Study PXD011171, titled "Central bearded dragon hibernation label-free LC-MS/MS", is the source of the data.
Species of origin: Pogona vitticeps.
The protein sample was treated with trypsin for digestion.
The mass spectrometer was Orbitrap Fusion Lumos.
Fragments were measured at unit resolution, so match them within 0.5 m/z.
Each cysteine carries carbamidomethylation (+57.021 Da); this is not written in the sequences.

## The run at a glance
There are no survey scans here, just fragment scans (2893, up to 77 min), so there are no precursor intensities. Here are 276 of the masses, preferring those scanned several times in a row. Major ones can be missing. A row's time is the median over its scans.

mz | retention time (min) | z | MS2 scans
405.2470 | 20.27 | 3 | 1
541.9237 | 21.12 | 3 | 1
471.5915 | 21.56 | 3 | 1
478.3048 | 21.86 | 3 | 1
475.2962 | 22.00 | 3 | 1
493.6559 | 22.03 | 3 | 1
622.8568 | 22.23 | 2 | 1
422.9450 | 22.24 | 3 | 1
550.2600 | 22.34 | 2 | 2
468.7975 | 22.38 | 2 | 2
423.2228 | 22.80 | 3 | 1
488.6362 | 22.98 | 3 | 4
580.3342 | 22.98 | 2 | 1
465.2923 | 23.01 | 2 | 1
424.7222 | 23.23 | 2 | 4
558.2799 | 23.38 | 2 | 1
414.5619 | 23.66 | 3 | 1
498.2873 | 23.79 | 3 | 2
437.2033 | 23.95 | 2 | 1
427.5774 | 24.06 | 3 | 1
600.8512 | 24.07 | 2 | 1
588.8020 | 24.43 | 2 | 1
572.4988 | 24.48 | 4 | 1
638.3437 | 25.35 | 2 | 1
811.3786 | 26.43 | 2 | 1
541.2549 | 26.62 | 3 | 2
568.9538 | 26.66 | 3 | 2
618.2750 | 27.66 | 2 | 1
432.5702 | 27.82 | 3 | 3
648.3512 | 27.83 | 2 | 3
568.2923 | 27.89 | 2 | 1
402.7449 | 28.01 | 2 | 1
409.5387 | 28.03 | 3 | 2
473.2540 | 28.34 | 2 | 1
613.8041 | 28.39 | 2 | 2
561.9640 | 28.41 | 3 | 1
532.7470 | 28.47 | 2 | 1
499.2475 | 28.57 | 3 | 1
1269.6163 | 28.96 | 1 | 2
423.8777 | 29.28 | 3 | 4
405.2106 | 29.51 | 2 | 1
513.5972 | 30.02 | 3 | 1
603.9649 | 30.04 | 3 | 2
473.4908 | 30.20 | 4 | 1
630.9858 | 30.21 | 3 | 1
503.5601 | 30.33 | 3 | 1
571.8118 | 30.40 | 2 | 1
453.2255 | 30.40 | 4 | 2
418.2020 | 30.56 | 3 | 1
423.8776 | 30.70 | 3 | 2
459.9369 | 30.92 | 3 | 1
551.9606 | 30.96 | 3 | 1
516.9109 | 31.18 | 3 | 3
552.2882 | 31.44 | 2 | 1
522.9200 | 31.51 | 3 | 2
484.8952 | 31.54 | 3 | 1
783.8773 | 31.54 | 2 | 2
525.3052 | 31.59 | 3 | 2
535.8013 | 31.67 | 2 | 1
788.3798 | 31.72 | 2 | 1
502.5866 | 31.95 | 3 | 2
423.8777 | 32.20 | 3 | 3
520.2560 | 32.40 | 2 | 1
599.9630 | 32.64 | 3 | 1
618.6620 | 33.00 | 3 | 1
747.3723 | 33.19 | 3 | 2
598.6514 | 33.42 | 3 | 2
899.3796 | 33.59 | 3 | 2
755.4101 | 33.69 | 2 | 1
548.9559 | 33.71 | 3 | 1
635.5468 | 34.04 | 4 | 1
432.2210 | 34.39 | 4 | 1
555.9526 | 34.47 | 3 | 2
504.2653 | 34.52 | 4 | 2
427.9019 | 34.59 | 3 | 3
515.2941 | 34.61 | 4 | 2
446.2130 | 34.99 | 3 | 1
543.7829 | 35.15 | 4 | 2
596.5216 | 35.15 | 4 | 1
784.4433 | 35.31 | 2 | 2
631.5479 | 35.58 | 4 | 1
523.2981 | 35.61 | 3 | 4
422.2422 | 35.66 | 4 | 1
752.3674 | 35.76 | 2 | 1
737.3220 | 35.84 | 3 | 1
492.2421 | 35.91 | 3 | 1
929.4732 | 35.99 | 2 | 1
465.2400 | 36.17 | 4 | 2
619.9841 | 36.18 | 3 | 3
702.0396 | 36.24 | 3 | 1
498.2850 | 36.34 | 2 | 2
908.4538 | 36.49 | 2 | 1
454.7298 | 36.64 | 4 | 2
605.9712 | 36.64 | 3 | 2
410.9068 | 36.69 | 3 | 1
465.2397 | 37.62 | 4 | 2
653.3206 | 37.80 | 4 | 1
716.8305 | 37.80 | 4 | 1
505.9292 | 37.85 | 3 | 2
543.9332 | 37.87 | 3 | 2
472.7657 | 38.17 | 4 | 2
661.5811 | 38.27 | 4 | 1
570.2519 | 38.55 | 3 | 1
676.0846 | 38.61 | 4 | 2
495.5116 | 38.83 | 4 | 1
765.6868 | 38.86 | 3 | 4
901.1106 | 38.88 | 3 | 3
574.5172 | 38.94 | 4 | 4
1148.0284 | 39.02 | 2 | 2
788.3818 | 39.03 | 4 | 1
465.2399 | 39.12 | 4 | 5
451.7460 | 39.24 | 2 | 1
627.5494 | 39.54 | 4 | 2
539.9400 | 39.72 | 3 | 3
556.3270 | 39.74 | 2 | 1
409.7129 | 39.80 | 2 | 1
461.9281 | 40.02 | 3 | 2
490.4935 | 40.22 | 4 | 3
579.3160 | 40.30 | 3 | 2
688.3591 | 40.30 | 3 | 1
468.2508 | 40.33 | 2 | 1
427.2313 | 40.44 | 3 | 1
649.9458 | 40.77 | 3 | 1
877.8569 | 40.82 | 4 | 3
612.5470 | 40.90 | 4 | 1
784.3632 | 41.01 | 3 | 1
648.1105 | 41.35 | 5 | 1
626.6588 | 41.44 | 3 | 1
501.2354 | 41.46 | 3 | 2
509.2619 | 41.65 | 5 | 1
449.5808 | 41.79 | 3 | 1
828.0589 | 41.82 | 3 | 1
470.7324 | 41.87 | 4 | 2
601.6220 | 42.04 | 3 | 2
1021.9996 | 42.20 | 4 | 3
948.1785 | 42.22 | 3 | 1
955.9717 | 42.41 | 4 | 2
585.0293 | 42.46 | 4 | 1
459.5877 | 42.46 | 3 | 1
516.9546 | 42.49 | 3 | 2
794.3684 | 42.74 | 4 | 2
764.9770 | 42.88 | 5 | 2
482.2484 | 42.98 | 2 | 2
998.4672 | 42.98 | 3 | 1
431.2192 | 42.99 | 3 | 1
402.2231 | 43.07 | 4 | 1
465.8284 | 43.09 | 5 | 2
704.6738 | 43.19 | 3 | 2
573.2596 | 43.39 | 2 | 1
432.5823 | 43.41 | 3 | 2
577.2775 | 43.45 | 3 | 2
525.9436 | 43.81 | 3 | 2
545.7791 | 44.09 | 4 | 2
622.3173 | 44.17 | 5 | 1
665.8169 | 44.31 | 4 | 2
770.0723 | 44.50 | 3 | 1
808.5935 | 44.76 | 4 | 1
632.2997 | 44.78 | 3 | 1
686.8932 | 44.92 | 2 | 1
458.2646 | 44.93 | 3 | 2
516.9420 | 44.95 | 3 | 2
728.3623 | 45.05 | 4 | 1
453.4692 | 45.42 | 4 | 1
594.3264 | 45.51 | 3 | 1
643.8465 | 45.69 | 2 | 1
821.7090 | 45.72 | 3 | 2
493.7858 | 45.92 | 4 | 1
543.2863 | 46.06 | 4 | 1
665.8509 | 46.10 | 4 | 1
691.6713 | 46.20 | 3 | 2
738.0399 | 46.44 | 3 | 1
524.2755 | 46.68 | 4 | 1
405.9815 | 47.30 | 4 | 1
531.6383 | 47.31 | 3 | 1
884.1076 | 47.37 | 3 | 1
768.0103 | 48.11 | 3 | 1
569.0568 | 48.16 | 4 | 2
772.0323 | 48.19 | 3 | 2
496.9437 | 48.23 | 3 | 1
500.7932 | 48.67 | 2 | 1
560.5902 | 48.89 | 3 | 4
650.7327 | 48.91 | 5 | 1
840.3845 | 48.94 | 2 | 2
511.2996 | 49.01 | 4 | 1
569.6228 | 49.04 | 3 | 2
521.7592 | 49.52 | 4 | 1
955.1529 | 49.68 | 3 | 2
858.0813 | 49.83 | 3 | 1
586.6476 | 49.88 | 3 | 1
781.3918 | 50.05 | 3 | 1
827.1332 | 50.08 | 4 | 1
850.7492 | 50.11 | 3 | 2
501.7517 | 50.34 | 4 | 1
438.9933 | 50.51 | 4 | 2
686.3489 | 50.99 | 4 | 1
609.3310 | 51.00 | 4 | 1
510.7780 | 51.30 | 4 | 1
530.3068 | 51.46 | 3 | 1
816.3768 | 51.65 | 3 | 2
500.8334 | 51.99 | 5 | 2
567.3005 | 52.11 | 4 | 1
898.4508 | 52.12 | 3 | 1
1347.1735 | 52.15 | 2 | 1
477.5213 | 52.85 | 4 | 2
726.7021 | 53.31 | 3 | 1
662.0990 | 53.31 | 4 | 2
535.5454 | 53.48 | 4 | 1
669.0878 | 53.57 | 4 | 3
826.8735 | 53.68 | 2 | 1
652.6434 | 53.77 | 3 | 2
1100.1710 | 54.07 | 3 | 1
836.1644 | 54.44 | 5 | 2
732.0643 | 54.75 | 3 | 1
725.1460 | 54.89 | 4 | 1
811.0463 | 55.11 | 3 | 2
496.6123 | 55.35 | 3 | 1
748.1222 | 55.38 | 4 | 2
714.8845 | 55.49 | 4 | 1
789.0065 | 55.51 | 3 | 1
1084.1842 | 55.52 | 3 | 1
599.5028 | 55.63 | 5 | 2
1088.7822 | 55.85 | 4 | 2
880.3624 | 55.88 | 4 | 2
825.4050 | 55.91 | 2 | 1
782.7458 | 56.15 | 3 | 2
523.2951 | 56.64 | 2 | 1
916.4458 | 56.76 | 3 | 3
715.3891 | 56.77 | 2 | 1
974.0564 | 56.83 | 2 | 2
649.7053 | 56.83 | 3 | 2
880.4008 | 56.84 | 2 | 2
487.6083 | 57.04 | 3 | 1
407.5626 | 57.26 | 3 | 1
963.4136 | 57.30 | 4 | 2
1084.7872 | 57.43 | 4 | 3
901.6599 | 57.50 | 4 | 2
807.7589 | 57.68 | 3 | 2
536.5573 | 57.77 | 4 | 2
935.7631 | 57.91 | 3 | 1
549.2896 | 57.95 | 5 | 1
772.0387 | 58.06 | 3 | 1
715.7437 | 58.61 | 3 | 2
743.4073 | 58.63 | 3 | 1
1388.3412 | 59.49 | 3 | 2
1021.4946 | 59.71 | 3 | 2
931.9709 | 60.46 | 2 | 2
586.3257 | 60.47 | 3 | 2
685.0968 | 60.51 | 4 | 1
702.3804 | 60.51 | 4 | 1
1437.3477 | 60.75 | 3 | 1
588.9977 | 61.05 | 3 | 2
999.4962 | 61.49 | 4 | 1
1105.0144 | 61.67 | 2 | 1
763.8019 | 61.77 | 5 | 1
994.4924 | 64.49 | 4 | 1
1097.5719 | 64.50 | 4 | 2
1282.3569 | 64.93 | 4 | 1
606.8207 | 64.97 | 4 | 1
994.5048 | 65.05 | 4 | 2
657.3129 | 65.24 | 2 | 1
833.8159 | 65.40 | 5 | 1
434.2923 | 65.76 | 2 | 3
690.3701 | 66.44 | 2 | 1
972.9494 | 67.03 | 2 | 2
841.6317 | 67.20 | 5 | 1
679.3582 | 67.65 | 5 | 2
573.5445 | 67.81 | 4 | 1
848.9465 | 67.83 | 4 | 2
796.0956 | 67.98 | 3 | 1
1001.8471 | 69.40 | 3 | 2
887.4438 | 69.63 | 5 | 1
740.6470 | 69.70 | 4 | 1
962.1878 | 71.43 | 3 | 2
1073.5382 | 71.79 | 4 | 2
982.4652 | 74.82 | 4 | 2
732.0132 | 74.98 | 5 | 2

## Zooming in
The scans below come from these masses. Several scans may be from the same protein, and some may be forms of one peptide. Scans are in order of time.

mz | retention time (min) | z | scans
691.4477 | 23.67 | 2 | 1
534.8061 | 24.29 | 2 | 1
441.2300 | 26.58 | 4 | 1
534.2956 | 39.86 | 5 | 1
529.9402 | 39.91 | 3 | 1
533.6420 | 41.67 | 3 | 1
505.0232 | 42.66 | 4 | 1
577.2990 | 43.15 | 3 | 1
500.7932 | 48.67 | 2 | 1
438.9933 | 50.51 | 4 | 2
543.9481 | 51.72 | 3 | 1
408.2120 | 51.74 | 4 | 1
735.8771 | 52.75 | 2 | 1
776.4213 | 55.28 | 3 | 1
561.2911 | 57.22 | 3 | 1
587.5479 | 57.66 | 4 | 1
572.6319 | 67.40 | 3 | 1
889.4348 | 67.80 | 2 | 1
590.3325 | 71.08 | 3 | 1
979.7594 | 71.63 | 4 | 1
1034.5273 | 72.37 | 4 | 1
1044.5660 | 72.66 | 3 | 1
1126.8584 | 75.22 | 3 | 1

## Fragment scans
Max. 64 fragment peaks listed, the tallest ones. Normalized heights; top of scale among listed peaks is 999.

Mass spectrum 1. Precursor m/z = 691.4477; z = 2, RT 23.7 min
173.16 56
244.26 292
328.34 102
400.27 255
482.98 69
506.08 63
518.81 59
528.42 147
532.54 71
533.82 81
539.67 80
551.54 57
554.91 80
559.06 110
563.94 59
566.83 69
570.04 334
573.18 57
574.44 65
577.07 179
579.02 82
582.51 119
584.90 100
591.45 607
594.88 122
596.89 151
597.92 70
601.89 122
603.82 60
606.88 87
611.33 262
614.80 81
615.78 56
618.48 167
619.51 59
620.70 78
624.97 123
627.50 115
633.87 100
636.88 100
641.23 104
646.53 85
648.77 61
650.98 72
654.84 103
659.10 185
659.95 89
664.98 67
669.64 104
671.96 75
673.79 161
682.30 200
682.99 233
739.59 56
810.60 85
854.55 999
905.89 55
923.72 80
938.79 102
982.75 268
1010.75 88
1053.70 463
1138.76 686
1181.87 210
Fragment ions: [(244.26, "y2 +PK"), (854.55, "y8"), (982.75, "y9 +K"), (1053.70, "y10 +A"), (1181.87, "y11 +K"), (591.45, "y11^2+"), (641.23, "y12^2+ +V"), (400.27, "b4"), (528.42, "b5 +K"), (923.72, "b9"), (1010.75, "b10 +S"), (1138.76, "b11 +K"), (570.04, "b11^2+"), (618.48, "b12^2+ +P"), (739.59, "y7-H2O"), (482.98, "y9-H2O^2+"), (582.51, "y11-H2O^2+"), (173.16, "a2"), (682.30, "parent-H2O^2+")]
Candidate peptides:
1) TVKAKPVKASKPK (confident)
From: Histone H1.0 (H1-0, A0A6J0T411)

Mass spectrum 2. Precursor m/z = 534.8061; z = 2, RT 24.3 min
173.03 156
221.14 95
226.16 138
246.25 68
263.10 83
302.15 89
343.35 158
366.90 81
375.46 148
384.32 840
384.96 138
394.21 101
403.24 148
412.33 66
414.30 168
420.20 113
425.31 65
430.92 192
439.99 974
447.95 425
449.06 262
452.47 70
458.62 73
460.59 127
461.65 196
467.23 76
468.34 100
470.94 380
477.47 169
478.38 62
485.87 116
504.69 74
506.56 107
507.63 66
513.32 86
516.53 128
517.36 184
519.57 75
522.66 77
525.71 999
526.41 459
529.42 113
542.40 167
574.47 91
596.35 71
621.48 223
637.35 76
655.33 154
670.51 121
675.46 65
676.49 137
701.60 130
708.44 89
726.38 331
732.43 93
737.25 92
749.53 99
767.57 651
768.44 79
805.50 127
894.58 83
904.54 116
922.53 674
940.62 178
Fragment ions: [(246.25, "y2 +VK"), (343.35, "y3 +P"), (414.30, "y4 +A"), (542.40, "y5 +K"), (670.51, "y6 +K"), (767.57, "y7 +P"), (384.32, "y7^2+"), (506.56, "y9^2+ +DE"), (173.03, "b2 +GD"), (302.15, "b3 +E"), (655.33, "b6 +PKK"), (726.38, "b7 +A"), (412.33, "b8^2+ +P"), (922.53, "b9 +V"), (439.99, "y8-H2O^2+"), (637.35, "b6-H2O"), (708.44, "b7-H2O"), (805.50, "b8-H2O"), (904.54, "b9-H2O"), (894.58, "a9"), (525.71, "parent-H2O^2+"), (768.44, "y7 isotope")]
Candidate peptides:
1) GDEPKKAPVK (confident)
From: Histone H1.0 (H1-0, A0A6J0T411)

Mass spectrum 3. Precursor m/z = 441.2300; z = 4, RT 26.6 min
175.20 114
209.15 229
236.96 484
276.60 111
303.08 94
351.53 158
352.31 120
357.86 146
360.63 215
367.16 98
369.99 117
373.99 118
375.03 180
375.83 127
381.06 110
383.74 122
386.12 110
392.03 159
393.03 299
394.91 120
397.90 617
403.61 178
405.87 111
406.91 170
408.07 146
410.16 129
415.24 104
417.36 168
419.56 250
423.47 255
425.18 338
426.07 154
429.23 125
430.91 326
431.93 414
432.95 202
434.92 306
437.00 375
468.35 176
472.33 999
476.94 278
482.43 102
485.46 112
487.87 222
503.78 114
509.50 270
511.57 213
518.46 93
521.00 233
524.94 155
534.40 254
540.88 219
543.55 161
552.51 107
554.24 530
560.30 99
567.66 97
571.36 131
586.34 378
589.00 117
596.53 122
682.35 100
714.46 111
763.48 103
Fragment ions: [(175.20, "y1 +R"), (472.33, "y4 +PSL"), (586.34, "y5 +N"), (714.46, "y6 +K"), (476.94, "y8^2+ +TH"), (540.88, "y9^2+ +K"), (763.48, "y13^2+"), (554.24, "b5"), (682.35, "b6 +Q"), (405.87, "b7^2+ +K"), (524.94, "b9^2+ +TH"), (589.00, "b10^2+ +K"), (430.91, "b11^3+ +N"), (209.15, "a2"), (437.00, "parent-H2O^4+")]
Candidate peptides:
1) HVSDDQKTHKNPSLR (confident)
From: Adenylyl cyclase-associated protein (CAP2, A0A6J0V8N1)

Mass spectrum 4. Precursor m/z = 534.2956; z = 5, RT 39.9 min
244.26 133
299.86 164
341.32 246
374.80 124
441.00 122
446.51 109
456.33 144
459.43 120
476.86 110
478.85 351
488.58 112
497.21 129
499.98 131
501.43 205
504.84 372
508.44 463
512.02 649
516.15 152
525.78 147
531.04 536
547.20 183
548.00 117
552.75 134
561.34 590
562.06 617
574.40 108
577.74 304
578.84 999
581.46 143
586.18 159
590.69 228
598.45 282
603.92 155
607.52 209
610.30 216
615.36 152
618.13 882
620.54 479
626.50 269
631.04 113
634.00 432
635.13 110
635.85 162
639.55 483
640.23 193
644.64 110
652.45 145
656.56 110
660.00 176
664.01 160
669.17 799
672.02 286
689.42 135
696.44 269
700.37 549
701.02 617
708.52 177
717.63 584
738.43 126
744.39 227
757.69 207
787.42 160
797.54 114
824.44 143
Fragment ions: [(244.26, "y2 +PK"), (341.32, "y3 +P"), (824.44, "y7"), (620.54, "y11^2+"), (669.17, "y12^2+ +P"), (717.63, "y13^2+ +P"), (478.85, "y13^3+"), (561.34, "b10^2+"), (618.13, "b11^2+ +I"), (696.44, "y6 or b6-H2O"), (531.04, "parent-H2O^5+")]
Candidate peptides:
1) IPVKFEAHAQIPPSEAKKPEEPPK (confident)
From: Heat shock protein beta-1 (HSPB1, A0A6J0UIY8)

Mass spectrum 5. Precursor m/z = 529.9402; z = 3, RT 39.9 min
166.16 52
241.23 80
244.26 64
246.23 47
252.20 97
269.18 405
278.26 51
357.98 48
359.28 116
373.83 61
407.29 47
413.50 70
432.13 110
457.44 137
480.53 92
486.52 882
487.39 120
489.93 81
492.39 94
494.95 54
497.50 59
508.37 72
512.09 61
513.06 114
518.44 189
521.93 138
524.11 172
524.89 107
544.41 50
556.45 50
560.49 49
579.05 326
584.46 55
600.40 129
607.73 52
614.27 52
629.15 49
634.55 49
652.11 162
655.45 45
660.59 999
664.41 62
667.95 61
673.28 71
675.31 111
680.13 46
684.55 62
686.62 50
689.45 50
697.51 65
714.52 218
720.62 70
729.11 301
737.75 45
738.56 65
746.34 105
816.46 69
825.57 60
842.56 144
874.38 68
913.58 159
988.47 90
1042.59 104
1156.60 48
Fragment ions: [(246.23, "y2 +AR"), (359.28, "y3 +L"), (487.39, "y4 +K"), (244.26, "y4^2+"), (600.40, "y5 +I"), (714.52, "y6 +N"), (357.98, "y6^2+"), (842.56, "y7 +Q"), (913.58, "y8 +A"), (457.44, "y8^2+"), (1042.59, "y9 +E"), (521.93, "y9^2+"), (1156.60, "y10 +N"), (579.05, "y10^2+"), (660.59, "y11^2+ +Y"), (729.11, "y12^2+ +H"), (486.52, "y12^3+"), (269.18, "b2 +MH"), (432.13, "b3 +Y"), (675.31, "b5 +NE"), (746.34, "b6 +A"), (373.83, "b6^2+"), (874.38, "b7 +Q"), (988.47, "b8 +N"), (494.95, "b8^2+"), (697.51, "y6-NH3"), (825.57, "y7-NH3"), (513.06, "y9-H2O^2+"), (241.23, "a2"), (524.11, "parent-H2O^3+")]
Candidate peptides:
1) MHYNEAQNIKLAR (confident)
From: Protein phosphatase inhibitor 2 isoform X1 (PPP1R2, A0ABM5G4E9)

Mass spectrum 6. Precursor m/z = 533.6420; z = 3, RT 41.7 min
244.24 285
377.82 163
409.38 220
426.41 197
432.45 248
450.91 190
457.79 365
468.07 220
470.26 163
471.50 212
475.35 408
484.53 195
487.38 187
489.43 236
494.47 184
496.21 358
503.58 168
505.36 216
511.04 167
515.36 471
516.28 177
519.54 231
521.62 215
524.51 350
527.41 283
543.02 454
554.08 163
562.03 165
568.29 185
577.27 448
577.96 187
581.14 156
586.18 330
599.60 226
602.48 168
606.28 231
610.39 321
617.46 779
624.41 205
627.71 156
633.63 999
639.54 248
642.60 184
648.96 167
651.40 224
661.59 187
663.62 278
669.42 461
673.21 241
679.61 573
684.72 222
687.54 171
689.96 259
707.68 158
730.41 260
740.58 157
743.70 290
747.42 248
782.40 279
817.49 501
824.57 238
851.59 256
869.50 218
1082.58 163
Fragment ions: [(617.46, "y6"), (730.41, "y7 +I"), (817.49, "y8 +S"), (409.38, "y8^2+"), (494.47, "y10^2+ +GL"), (543.02, "y11^2+ +P"), (586.18, "y12^2+ +S"), (679.61, "y14^2+ +GE"), (743.70, "y15^2+ +K"), (496.21, "y15^3+"), (515.36, "b5"), (669.42, "b7 +PG"), (782.40, "b8 +L"), (869.50, "b9 +S"), (627.71, "b13^2+"), (426.41, "b9-H2O^2+"), (516.28, "b5 isotope")]
Candidate peptides:
1) IKGESPGLSIGDVAKK (confident)
From: High mobility group protein B1 (HMGB1, A0A6J0T6K3)

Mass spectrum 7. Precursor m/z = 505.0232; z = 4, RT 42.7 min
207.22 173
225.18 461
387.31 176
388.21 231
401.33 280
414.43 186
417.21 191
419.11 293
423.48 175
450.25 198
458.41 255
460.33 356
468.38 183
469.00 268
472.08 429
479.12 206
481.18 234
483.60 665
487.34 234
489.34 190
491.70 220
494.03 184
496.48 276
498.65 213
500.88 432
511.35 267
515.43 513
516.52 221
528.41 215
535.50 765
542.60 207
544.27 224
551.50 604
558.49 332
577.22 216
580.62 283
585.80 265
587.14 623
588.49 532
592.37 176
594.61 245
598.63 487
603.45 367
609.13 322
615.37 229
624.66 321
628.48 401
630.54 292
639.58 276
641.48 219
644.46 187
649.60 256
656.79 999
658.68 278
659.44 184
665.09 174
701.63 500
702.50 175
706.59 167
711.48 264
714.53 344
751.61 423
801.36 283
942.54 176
Fragment ions: [(460.33, "y4"), (588.49, "y5 +K"), (701.63, "y6 +I"), (609.13, "y11^2+"), (751.61, "y14^2+ +VGE"), (598.63, "y16^3+ +YK"), (225.18, "b2 +SH"), (388.21, "b3 +Y"), (615.37, "b5 +KV"), (801.36, "b7 +GE"), (401.33, "b7^2+"), (458.41, "b8^2+ +N"), (494.03, "b9^2+ +A"), (551.50, "b10^2+ +D"), (624.66, "b17^3+"), (585.80, "b11-H2O^2+"), (706.59, "b13-H2O^2+"), (644.46, "a6 or y17^3+"), (500.88, "parent-H2O^4+"), (702.50, "y6 isotope")]
Candidate peptides:
1) SHYKVGENADSQIKLSIK (confident)
From: Histone H1.0 (H1-0, A0A6J0T411)

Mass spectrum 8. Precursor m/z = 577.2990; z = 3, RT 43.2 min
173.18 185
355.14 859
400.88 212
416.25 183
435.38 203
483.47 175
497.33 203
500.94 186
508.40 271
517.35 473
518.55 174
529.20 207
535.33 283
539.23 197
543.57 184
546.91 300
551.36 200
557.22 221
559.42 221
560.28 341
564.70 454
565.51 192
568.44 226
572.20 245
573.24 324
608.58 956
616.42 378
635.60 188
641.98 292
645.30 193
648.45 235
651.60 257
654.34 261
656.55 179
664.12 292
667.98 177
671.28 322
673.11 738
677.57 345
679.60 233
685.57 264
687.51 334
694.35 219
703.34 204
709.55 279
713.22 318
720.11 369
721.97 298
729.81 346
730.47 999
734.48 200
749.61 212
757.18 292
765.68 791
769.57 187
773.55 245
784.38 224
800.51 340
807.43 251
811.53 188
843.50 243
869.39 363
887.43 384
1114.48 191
Fragment ions: [(416.25, "y3 +LQR"), (517.35, "y4 +T"), (616.42, "y5 +V"), (730.47, "y6 +N"), (843.50, "y7 +L"), (557.22, "b5"), (671.28, "b6 +N"), (400.88, "b7^2+ +E"), (887.43, "b8 +S"), (500.94, "b9^2+ +L"), (1114.48, "b10 +N"), (539.23, "b5-H2O"), (654.34, "b6-NH3"), (869.39, "b8-H2O"), (435.38, "b8-H2O^2+"), (769.57, "b14-H2O^2+"), (800.51, "b7 or y14^2+"), (518.55, "y4 isotope")]
Candidate peptides:
1) EREAANESLNVTLQR (confident)
From: MICOS complex subunit MIC25 isoform X1 (CHCHD6, A0ABM5FJR5)

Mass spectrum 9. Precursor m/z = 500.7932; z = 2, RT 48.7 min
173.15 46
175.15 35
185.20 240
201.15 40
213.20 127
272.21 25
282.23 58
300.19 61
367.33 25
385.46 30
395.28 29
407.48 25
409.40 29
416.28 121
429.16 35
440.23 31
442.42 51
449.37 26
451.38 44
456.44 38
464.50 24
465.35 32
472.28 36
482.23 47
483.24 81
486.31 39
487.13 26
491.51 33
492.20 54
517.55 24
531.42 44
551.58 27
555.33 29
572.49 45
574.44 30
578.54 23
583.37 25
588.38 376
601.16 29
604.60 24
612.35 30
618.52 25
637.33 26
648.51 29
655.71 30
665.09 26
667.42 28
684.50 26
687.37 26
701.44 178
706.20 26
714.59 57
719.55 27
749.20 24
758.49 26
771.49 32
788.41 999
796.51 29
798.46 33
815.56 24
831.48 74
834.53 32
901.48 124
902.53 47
Fragment ions: [(175.15, "y1 +R"), (416.28, "y4 +GIA"), (588.38, "y6 +GD"), (701.44, "y7 +I"), (788.41, "y8 +S"), (901.48, "y9 +L"), (213.20, "b2 +VL"), (300.19, "b3 +S"), (282.23, "b3-H2O"), (395.28, "b4-H2O"), (185.20, "a2"), (272.21, "a3"), (902.53, "y9 isotope")]
Candidate peptides:
1) VLSIGDGIAR (confident)
From: ATP synthase subunit alpha (ATP5F1A, A0ABM5FUJ3)

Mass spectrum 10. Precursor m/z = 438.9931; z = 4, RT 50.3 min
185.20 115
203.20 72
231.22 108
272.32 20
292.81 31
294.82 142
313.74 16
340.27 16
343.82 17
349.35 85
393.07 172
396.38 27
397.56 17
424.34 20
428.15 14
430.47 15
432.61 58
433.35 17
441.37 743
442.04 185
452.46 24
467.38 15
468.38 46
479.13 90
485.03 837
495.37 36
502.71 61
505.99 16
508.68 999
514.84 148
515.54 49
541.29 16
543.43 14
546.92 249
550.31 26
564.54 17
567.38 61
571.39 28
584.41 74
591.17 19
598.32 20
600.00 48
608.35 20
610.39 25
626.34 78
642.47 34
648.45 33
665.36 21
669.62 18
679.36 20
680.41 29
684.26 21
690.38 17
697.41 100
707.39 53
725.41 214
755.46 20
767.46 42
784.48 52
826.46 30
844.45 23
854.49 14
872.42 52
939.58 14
Fragment ions: none made
Candidate peptides: no confident match

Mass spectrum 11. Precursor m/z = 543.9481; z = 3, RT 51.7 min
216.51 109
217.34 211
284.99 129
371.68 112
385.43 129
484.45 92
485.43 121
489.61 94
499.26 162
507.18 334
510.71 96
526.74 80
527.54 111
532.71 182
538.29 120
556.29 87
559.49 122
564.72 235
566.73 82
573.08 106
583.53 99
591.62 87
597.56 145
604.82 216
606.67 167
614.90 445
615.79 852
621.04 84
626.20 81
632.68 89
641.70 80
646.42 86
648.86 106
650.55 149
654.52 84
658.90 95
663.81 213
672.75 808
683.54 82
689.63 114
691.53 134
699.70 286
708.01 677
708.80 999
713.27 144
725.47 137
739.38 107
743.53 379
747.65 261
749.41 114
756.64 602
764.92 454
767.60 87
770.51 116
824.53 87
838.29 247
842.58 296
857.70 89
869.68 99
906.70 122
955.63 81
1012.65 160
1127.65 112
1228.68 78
Fragment ions: [(484.45, "y4"), (743.53, "y6 +KM"), (842.58, "y7 +V"), (955.63, "y8 +L"), (1012.65, "y9 +G"), (507.18, "y9^2+"), (1127.65, "y10 +D"), (1228.68, "y11 +T"), (614.90, "y11^2+"), (672.75, "y12^2+ +D"), (708.01, "y13^2+ +A"), (764.92, "y14^2+ +N"), (725.47, "y6-H2O"), (824.53, "y7-H2O"), (564.72, "y10^2+ or b11-H2O^2+"), (538.29, "parent-H2O^3+")]
Candidate peptides:
1) TNADTDGLVKMLSHK (confident)
From: Dihydrolipoyl dehydrogenase (DLD, A0A6J0SFW3)

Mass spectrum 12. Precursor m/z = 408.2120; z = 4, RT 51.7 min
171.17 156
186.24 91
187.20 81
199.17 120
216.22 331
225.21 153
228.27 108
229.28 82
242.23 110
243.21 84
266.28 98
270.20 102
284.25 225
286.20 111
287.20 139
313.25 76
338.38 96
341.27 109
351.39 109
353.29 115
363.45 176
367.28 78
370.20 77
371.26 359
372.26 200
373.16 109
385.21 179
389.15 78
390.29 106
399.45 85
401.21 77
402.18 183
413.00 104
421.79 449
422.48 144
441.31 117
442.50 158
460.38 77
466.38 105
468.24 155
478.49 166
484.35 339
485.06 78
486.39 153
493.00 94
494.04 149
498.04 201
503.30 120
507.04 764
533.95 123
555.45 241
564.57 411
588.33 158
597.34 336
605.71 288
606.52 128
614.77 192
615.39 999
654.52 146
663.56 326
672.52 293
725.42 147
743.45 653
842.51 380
The same neutral mass as scan 11, in a different charge state and at about the same time. Recurring here: scan 11's y4, y6, y7, y9^2+ and y12^2+.
Fragment ions: [(284.25, "y2 +HK"), (371.26, "y3 +S"), (484.35, "y4 +L"), (615.39, "y5 +M"), (743.45, "y6 +K"), (842.51, "y7 +V"), (421.79, "y7^2+"), (478.49, "y8^2+ +L"), (507.04, "y9^2+ +G"), (564.57, "y10^2+ +D"), (672.52, "y12^2+ +DT"), (216.22, "b2 +TN"), (287.20, "b3 +A"), (402.18, "b4 +D"), (503.30, "b5 +T"), (353.29, "y3-H2O"), (597.34, "y5-H2O"), (725.42, "y6-H2O"), (270.20, "b3-NH3"), (385.21, "b4-NH3"), (338.38, "b7^2+ or y9^3+")]
Candidate peptides:
1) TNADTDGLVKMLSHK (confident)
From: Dihydrolipoyl dehydrogenase (DLD, A0A6J0SFW3)

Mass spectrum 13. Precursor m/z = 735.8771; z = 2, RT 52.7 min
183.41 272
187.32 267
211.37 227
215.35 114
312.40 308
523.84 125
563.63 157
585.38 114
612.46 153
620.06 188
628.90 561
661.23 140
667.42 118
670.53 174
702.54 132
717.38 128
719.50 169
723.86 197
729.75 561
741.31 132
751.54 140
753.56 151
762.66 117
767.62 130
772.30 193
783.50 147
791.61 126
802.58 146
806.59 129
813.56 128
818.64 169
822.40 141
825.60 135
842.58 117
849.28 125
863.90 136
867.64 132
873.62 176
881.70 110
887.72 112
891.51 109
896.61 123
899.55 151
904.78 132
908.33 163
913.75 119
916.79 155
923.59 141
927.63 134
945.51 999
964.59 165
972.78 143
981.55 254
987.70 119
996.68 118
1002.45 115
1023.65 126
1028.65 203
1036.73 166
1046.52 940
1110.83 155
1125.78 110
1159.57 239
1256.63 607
Fragment ions: [(719.50, "y5"), (945.51, "y7 +PE"), (1046.52, "y8 +T"), (523.84, "y8^2+"), (1159.57, "y9 +I"), (1256.63, "y10 +P"), (628.90, "y10^2+"), (312.40, "b3 +TLP"), (981.55, "a9")]
Candidate peptides:
1) TLPITPEEQWKE (confident)
From: Elongation factor Tu (TUFM, A0ABM5GSM8)

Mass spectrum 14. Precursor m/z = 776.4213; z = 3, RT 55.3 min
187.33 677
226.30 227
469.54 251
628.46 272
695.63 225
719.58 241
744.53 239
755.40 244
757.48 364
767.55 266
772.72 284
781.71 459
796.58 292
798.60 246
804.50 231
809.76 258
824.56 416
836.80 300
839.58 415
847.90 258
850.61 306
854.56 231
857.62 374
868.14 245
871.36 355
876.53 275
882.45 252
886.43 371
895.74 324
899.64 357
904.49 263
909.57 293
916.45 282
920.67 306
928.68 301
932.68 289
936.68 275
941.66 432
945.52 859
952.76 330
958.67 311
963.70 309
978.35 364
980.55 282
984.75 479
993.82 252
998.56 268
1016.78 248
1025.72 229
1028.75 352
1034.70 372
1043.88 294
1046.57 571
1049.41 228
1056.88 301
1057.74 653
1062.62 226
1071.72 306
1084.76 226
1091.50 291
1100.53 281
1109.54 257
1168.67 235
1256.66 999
Against scan 13, this peptide measures about 856.50 Da heavier. Recurring here: scan 13's y7, y8 and y10. Moved by the same mass: that scan's b3 to 1168.67 (b12 here).
Fragment ions: [(945.52, "y7"), (1046.57, "y8 +T"), (1256.66, "y10 +PI"), (850.61, "y14^2+"), (978.35, "y17^2+ +GVV"), (1028.75, "y18^2+ +T"), (628.46, "b7"), (857.62, "b9 +TK"), (958.67, "b10 +T"), (1071.72, "b11 +L"), (1168.67, "b12 +P"), (839.58, "b9-H2O"), (187.33, "a2 or b4^2+")]
Candidate peptides:
1) TIGTGVVTKTLPITPEEQWKE (confident)
From: Elongation factor Tu (TUFM, A0ABM5GSM8)

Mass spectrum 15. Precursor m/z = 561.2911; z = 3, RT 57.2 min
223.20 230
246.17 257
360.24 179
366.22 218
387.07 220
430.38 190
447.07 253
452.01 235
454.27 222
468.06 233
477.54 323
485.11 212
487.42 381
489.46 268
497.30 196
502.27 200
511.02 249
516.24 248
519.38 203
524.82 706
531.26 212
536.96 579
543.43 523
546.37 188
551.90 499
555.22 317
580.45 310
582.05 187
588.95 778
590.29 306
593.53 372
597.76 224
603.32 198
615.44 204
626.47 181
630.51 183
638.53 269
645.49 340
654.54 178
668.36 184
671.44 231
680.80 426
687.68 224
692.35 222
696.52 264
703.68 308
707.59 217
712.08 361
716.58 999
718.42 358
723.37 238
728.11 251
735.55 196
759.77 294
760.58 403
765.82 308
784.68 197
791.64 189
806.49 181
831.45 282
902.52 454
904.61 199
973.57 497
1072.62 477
Fragment ions: [(519.38, "y4"), (590.29, "y5 +A"), (718.42, "y6 +Q"), (831.45, "y7 +I"), (902.52, "y8 +A"), (452.01, "y8^2+"), (973.57, "y9 +A"), (487.42, "y9^2+"), (1072.62, "y10 +V"), (536.96, "y10^2+"), (593.53, "y11^2+ +I"), (716.58, "y13^2+ +DM"), (759.77, "y14^2+ +S"), (366.22, "b3 +YSD"), (497.30, "b4 +M"), (502.27, "y4-NH3"), (707.59, "y13-H2O^2+"), (223.20, "a2"), (555.22, "parent-H2O^3+")]
Candidate peptides:
1) YSDMIVAAIQAEKSR (confident)
From: Histone H1.0 (H1-0, A0A6J0T411)

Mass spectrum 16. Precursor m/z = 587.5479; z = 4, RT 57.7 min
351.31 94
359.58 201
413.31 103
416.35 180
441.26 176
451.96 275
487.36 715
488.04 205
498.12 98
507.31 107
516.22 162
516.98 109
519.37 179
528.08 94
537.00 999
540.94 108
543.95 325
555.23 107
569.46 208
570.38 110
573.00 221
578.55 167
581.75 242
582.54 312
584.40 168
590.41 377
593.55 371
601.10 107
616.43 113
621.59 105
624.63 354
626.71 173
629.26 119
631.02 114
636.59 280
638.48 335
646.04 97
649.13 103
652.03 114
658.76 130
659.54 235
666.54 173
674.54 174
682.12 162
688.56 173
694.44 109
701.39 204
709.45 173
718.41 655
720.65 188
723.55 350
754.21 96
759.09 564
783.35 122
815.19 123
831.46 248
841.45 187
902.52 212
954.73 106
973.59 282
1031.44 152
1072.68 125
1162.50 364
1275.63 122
Compared with scan 15, this peptide measures about 665.31 Da heavier. Shared peaks include scan 15's y7, y8, y8^2+, y9, y9^2+, y10, y10^2+ and y11^2+. Shifted by that mass: that scan's b3 to 1031.44 (b9 here), b4 to 1162.50 (b10 here).
Fragment ions: [(519.37, "y4"), (590.41, "y5 +A"), (718.41, "y6 +Q"), (831.46, "y7 +I"), (416.35, "y7^2+"), (902.52, "y8 +A"), (451.96, "y8^2+"), (973.59, "y9 +A"), (487.36, "y9^2+"), (1072.68, "y10 +V"), (537.00, "y10^2+"), (593.55, "y11^2+ +I"), (841.45, "y15^2+"), (441.26, "b4"), (1031.44, "b9"), (516.22, "b9^2+"), (1162.50, "b10 +M"), (581.75, "b10^2+"), (1275.63, "b11 +I"), (638.48, "b11^2+"), (723.55, "b13^2+ +VA"), (759.09, "b14^2+ +A"), (543.95, "b15^3+ +I"), (701.39, "y6-NH3"), (629.26, "b11-H2O^2+")]
Candidate peptides:
1) STDHPKYSDMIVAAIQAEKSR (confident)
From: Histone H1.0 (H1-0, A0A6J0T411)

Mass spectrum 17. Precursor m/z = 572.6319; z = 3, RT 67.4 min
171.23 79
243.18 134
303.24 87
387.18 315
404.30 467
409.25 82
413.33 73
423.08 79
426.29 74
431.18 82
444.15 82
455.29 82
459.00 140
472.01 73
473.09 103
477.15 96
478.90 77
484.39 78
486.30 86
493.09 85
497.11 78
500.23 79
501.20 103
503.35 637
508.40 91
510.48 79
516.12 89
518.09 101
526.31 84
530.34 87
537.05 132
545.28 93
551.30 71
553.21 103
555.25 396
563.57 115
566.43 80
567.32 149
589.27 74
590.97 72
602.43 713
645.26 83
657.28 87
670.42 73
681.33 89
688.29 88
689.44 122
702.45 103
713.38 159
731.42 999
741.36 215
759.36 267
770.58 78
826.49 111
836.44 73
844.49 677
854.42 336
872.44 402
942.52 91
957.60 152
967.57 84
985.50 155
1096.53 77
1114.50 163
Fragment ions: [(303.24, "y2 +QR"), (404.30, "y3 +T"), (503.35, "y4 +V"), (602.43, "y5 +V"), (731.42, "y6 +E"), (844.49, "y7 +I"), (423.08, "y7^2+"), (957.60, "y8 +I"), (171.23, "b2 +GL"), (444.15, "b5 +GTD"), (688.29, "b7 +ED"), (759.36, "b8 +A"), (872.44, "b9 +I"), (985.50, "b10 +I"), (1114.50, "b11 +E"), (486.30, "y4-NH3"), (713.38, "y6-H2O"), (826.49, "y7-H2O"), (426.29, "b5-H2O"), (555.25, "b6-H2O"), (670.42, "b7-H2O"), (741.36, "b8-H2O"), (854.42, "b9-H2O"), (484.39, "b10-H2O^2+"), (1096.53, "b11-H2O"), (545.28, "a6")]
Candidate peptides:
1) GLGTDEDAIIEVVTQR (confident)
From: Annexin (ANXA6, A0A6J0UY67)

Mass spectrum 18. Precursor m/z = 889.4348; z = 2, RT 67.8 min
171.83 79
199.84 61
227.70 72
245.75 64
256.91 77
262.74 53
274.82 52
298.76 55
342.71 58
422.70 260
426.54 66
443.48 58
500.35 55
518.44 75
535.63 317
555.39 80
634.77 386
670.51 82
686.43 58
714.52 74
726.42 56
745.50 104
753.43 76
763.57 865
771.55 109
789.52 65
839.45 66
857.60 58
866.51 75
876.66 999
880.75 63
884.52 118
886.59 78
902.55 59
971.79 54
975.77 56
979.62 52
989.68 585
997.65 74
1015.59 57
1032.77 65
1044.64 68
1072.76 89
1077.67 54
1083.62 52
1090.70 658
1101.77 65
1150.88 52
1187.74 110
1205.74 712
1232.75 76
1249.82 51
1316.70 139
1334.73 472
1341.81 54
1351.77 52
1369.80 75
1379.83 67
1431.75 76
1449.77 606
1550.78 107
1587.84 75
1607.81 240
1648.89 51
Fragment ions: [(535.63, "y4"), (634.77, "y5 +V"), (763.57, "y6 +E"), (876.66, "y7 +I"), (989.68, "y8 +L"), (1090.70, "y9 +T"), (1205.74, "y10 +D"), (1334.73, "y11 +E"), (1449.77, "y12 +D"), (1550.78, "y13 +T"), (1607.81, "y14 +G"), (789.52, "b8"), (902.55, "b9 +L"), (1015.59, "b10 +I"), (518.44, "y4-NH3"), (745.50, "y6-H2O"), (971.79, "y8-H2O"), (1072.76, "y9-H2O"), (1187.74, "y10-H2O"), (1316.70, "y11-H2O"), (1431.75, "y12-H2O"), (555.39, "b6-H2O"), (670.51, "b7-H2O"), (771.55, "b8-H2O"), (884.52, "b9-H2O"), (997.65, "b10-H2O"), (880.75, "parent-H2O^2+")]
Candidate peptides:
1) GLGTDEDTLIEVICSR (confident)
From: Annexin (ANXA2, A0ABM5EYN8)

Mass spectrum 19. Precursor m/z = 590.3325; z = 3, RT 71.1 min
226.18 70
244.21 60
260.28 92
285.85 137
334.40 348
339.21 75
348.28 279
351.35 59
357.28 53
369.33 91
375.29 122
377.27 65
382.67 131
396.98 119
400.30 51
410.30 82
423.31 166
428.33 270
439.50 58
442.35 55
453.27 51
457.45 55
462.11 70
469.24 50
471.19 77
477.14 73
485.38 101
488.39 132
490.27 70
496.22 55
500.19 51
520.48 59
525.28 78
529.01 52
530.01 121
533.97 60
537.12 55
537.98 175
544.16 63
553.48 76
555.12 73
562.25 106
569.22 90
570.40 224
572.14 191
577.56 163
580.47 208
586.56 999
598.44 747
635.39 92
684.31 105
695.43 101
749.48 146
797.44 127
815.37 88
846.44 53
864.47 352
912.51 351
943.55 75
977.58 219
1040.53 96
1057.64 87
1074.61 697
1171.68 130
Fragment ions: [(260.28, "y2 +KL"), (375.29, "y3 +D"), (488.39, "y4 +L"), (635.39, "y5 +F"), (749.48, "y6 +N"), (864.47, "y7 +D"), (977.58, "y8 +L"), (1074.61, "y9 +P"), (537.98, "y9^2+"), (1171.68, "y10 +P"), (586.56, "y10^2+"), (428.33, "b4"), (485.38, "b5 +G"), (598.44, "b6 +I"), (695.43, "b7 +P"), (348.28, "b7^2+"), (396.98, "b8^2+ +P"), (453.27, "b9^2+ +L"), (357.28, "y3-H2O"), (846.44, "y7-H2O"), (1057.64, "y9-NH3"), (529.01, "y9-H2O^2+"), (577.56, "y10-H2O^2+"), (410.30, "b4-H2O"), (580.47, "b6-H2O"), (400.30, "a4"), (570.40, "a6")]
Candidate peptides:
1) GLKEGIPPLDNFLDKL (confident)
From: Elongation factor 2-like (LOC110085931, A0A6J0UNB6)

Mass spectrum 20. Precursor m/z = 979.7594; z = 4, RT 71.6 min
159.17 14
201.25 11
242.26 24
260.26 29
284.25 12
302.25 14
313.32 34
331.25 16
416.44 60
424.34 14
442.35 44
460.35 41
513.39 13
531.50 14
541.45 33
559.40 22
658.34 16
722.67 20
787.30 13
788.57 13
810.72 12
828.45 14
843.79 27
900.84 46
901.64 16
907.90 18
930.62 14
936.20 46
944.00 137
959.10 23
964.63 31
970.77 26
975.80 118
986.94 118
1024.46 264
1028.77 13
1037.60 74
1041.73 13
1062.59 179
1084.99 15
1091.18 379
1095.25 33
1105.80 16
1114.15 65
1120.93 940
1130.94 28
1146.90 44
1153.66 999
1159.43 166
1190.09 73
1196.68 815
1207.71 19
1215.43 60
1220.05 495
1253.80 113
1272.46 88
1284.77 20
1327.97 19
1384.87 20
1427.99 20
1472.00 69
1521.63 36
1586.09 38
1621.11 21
Fragment ions: [(416.44, "y4"), (722.67, "y14^2+"), (843.79, "y16^2+ +LE"), (1037.60, "y20^2+"), (1095.25, "y21^2+ +D"), (1130.94, "y22^2+ +A"), (1159.43, "y23^2+ +G"), (1024.46, "y29^3+"), (1091.18, "y31^3+ +SI"), (1220.05, "y35^3+"), (1253.80, "y36^3+ +T"), (260.26, "b3 +TGT"), (460.35, "b5 +AE"), (559.40, "b6 +V"), (242.26, "b3-H2O"), (986.94, "y19^2+ or y28^3+"), (1272.46, "y25^2+ or y37^3+")]
Candidate peptides:
1) TGTAEVSSILEERILGADTSAELEETGRVLSIGDGIAR (confident)
From: ATP synthase subunit alpha (ATP5F1A, A0ABM5FUJ3)

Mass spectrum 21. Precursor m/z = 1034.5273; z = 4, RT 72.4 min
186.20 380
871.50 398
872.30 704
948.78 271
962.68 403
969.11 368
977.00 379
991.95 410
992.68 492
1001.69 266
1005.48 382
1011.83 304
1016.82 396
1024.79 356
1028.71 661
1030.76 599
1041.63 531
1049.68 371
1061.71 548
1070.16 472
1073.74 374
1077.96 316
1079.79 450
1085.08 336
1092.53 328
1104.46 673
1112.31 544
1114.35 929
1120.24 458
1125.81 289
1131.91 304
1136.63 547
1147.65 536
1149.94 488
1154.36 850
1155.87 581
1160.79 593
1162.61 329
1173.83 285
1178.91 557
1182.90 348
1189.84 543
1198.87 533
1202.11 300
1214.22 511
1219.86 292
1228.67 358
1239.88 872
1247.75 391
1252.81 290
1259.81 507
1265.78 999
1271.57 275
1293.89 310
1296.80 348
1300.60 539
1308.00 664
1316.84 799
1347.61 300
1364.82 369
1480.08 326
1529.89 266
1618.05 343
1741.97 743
Fragment ions: [(962.68, "y8"), (1061.71, "y9 +V"), (1160.79, "y10 +V"), (1259.81, "y11 +V"), (1316.84, "y12 +G"), (1529.89, "y14 +NV"), (1741.97, "y16 +PD"), (1049.68, "y19^2+ +NLE"), (1149.94, "y21^2+ +SL"), (1308.00, "y24^2+ +KGM"), (1480.08, "y28^2+"), (1618.05, "y30^2+ +EF"), (1112.31, "y31^3+ +V"), (1155.87, "y32^3+ +M"), (1198.87, "y33^3+ +E"), (186.20, "a2")]
Candidate peptides:
1) NVQAEEMVEFSSGLKGMSLNLEPDNVGVVVFGNDRLIK (fairly confident)
From: ATP synthase subunit alpha (ATP5F1A, A0ABM5FUJ3)

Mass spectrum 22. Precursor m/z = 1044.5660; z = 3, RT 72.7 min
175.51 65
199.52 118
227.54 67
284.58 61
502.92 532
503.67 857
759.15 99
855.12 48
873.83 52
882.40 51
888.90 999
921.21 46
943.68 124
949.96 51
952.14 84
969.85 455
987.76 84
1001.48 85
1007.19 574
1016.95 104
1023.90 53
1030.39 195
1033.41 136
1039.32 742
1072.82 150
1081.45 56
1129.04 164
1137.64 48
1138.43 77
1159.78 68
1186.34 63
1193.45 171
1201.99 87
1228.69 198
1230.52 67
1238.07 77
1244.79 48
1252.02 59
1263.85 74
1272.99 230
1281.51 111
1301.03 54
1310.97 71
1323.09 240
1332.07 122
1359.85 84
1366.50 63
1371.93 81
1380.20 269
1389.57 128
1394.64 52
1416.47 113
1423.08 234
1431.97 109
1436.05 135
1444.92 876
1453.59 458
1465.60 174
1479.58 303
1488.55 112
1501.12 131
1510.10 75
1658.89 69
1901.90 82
Fragment ions: [(502.92, "y9^2+"), (952.14, "y18^2+"), (1016.95, "y19^2+ +E"), (1081.45, "y20^2+ +E"), (1137.64, "y21^2+ +L"), (759.15, "y21^3+"), (1201.99, "y22^2+ +E"), (1238.07, "y23^2+ +A"), (1281.51, "y24^2+ +S"), (1332.07, "y25^2+ +T"), (1389.57, "y26^2+ +D"), (1453.59, "y28^2+ +GA"), (1510.10, "y29^2+ +L"), (1394.64, "b27^2+"), (1423.08, "b28^2+ +G"), (1479.58, "b29^2+ +L"), (1228.69, "y23-H2O^2+"), (1380.20, "y26-H2O^2+"), (1007.19, "b20^2+ or y29^3+"), (1129.04, "y21-H2O^2+ or y21-NH3^2+"), (1193.45, "y22-H2O^2+ or y22-NH3^2+"), (1323.09, "y25-H2O^2+ or y25-NH3^2+"), (1359.85, "y13-NH3 or a14"), (1501.12, "y29-H2O^2+ or y29-NH3^2+")]
Candidate peptides:
1) ILGADTSAELEETGRVLSIGDGIARVYGLR (confident)
From: ATP synthase subunit alpha (ATP5F1A, A0ABM5FUJ3)

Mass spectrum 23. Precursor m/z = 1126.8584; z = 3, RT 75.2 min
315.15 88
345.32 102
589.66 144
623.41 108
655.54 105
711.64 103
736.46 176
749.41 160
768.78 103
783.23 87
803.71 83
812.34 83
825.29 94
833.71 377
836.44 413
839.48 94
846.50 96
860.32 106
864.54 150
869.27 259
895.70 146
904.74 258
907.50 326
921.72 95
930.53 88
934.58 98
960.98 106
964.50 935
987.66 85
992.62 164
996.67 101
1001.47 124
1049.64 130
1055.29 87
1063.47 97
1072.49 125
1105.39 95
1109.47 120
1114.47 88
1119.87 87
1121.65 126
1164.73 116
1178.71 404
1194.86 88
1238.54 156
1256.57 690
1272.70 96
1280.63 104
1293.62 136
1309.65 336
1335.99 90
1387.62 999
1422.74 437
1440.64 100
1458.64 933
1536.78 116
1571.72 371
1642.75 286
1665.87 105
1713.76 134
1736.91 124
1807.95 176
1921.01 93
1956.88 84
Fragment ions: [(345.32, "y3 +VAR"), (749.41, "y6 +CED"), (836.44, "y7 +S"), (907.50, "y8 +A"), (964.50, "y9 +G"), (1256.57, "y11 +EY"), (1387.62, "y12 +M"), (1458.64, "y13 +A"), (1571.72, "y14 +L"), (1642.75, "y15 +A"), (1713.76, "y16 +A"), (1956.88, "y18 +NE"), (1293.62, "y25^2+"), (623.41, "b6"), (736.46, "b7 +L"), (864.54, "b9 +GA"), (992.62, "b11 +GA"), (1049.64, "b12 +G"), (1178.71, "b13 +E"), (1309.65, "b14 +M"), (655.54, "b14^2+"), (1422.74, "b15 +I"), (1536.78, "b16 +N"), (768.78, "b16^2+"), (1665.87, "b17 +E"), (833.71, "b17^2+"), (1736.91, "b18 +A"), (869.27, "b18^2+"), (1807.95, "b19 +A"), (904.74, "b19^2+"), (1921.01, "b20 +L"), (960.98, "b20^2+"), (996.67, "b21^2+ +A"), (1109.47, "y10-H2O"), (1238.54, "y11-H2O"), (1440.64, "y13-H2O"), (846.50, "b9-H2O"), (895.70, "b19-H2O^2+"), (987.66, "b21-H2O^2+")]
Candidate peptides:
1) MLGAHILGAGAGEMINEAALAMEYGASCEDVAR (confident)
From: Dihydrolipoyl dehydrogenase (DLD, A0A6J0SFW3)

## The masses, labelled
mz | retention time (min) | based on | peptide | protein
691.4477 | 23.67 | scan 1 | TVKAKPVKASKPK | H1-0
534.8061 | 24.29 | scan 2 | GDEPKKAPVK | H1-0
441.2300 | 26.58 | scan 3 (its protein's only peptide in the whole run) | HVSDDQKTHKNPSLR | CAP2 (rests on one peptide)
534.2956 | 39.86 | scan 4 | IPVKFEAHAQIPPSEAKKPEEPPK | HSPB1
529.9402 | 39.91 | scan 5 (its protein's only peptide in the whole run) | MHYNEAQNIKLAR | PPP1R2 (rests on one peptide)
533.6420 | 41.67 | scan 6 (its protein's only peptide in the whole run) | IKGESPGLSIGDVAKK | HMGB1 (rests on one peptide)
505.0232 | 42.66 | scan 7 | SHYKVGENADSQIKLSIK | H1-0
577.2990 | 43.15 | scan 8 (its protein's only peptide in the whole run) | EREAANESLNVTLQR | CHCHD6 (rests on one peptide)
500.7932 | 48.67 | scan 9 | VLSIGDGIAR | ATP5F1A
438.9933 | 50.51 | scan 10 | unknown | -
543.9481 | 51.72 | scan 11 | TNADTDGLVKMLSHK | DLD
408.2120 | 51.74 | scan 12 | TNADTDGLVKMLSHK | DLD
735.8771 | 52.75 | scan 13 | TLPITPEEQWKE | TUFM
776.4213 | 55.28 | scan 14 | TIGTGVVTKTLPITPEEQWKE | TUFM
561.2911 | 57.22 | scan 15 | YSDMIVAAIQAEKSR | H1-0
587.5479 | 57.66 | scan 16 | STDHPKYSDMIVAAIQAEKSR | H1-0
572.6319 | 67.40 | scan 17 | GLGTDEDAIIEVVTQR | ANXA6
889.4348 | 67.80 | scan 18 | GLGTDEDTLIEVICSR | ANXA2
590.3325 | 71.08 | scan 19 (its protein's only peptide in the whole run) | GLKEGIPPLDNFLDKL | Elongation factor 2-like (A0A6J0UNB6) (rests on one peptide)
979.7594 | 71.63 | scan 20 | TGTAEVSSILEERILGADTSAELEETGRVLSIGDGIAR | ATP5F1A
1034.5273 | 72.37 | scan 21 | NVQAEEMVEFSSGLKGMSLNLEPDNVGVVVFGNDRLIK | ATP5F1A
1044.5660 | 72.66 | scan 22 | ILGADTSAELEETGRVLSIGDGIARVYGLR | ATP5F1A
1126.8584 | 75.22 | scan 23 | MLGAHILGAGAGEMINEAALAMEYGASCEDVAR | DLD

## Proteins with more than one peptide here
- Scans 1, 2, 7, 15 and 16: 5 peptides of Histone H1.0 (H1-0, A0A6J0T411). These scans cover residues 22-42, 56-73, 98-107 and 160-172 of its 192 residues.
- Scans 9, 20, 21 and 22: 4 peptides of ATP synthase subunit alpha (ATP5F1A, A0ABM5FUJ3). These scans cover residues 46-126 of its 553 residues.
- Scans 11, 12 and 23: 2 peptides of Dihydrolipoyl dehydrogenase (DLD, A0A6J0SFW3). These scans cover residues 430-444 and 449-481 of its 508 residues.
- Scans 13 and 14: 2 peptides of Elongation factor Tu (TUFM, A0ABM5GSM8). These scans cover residues 438-458 of its 458 residues.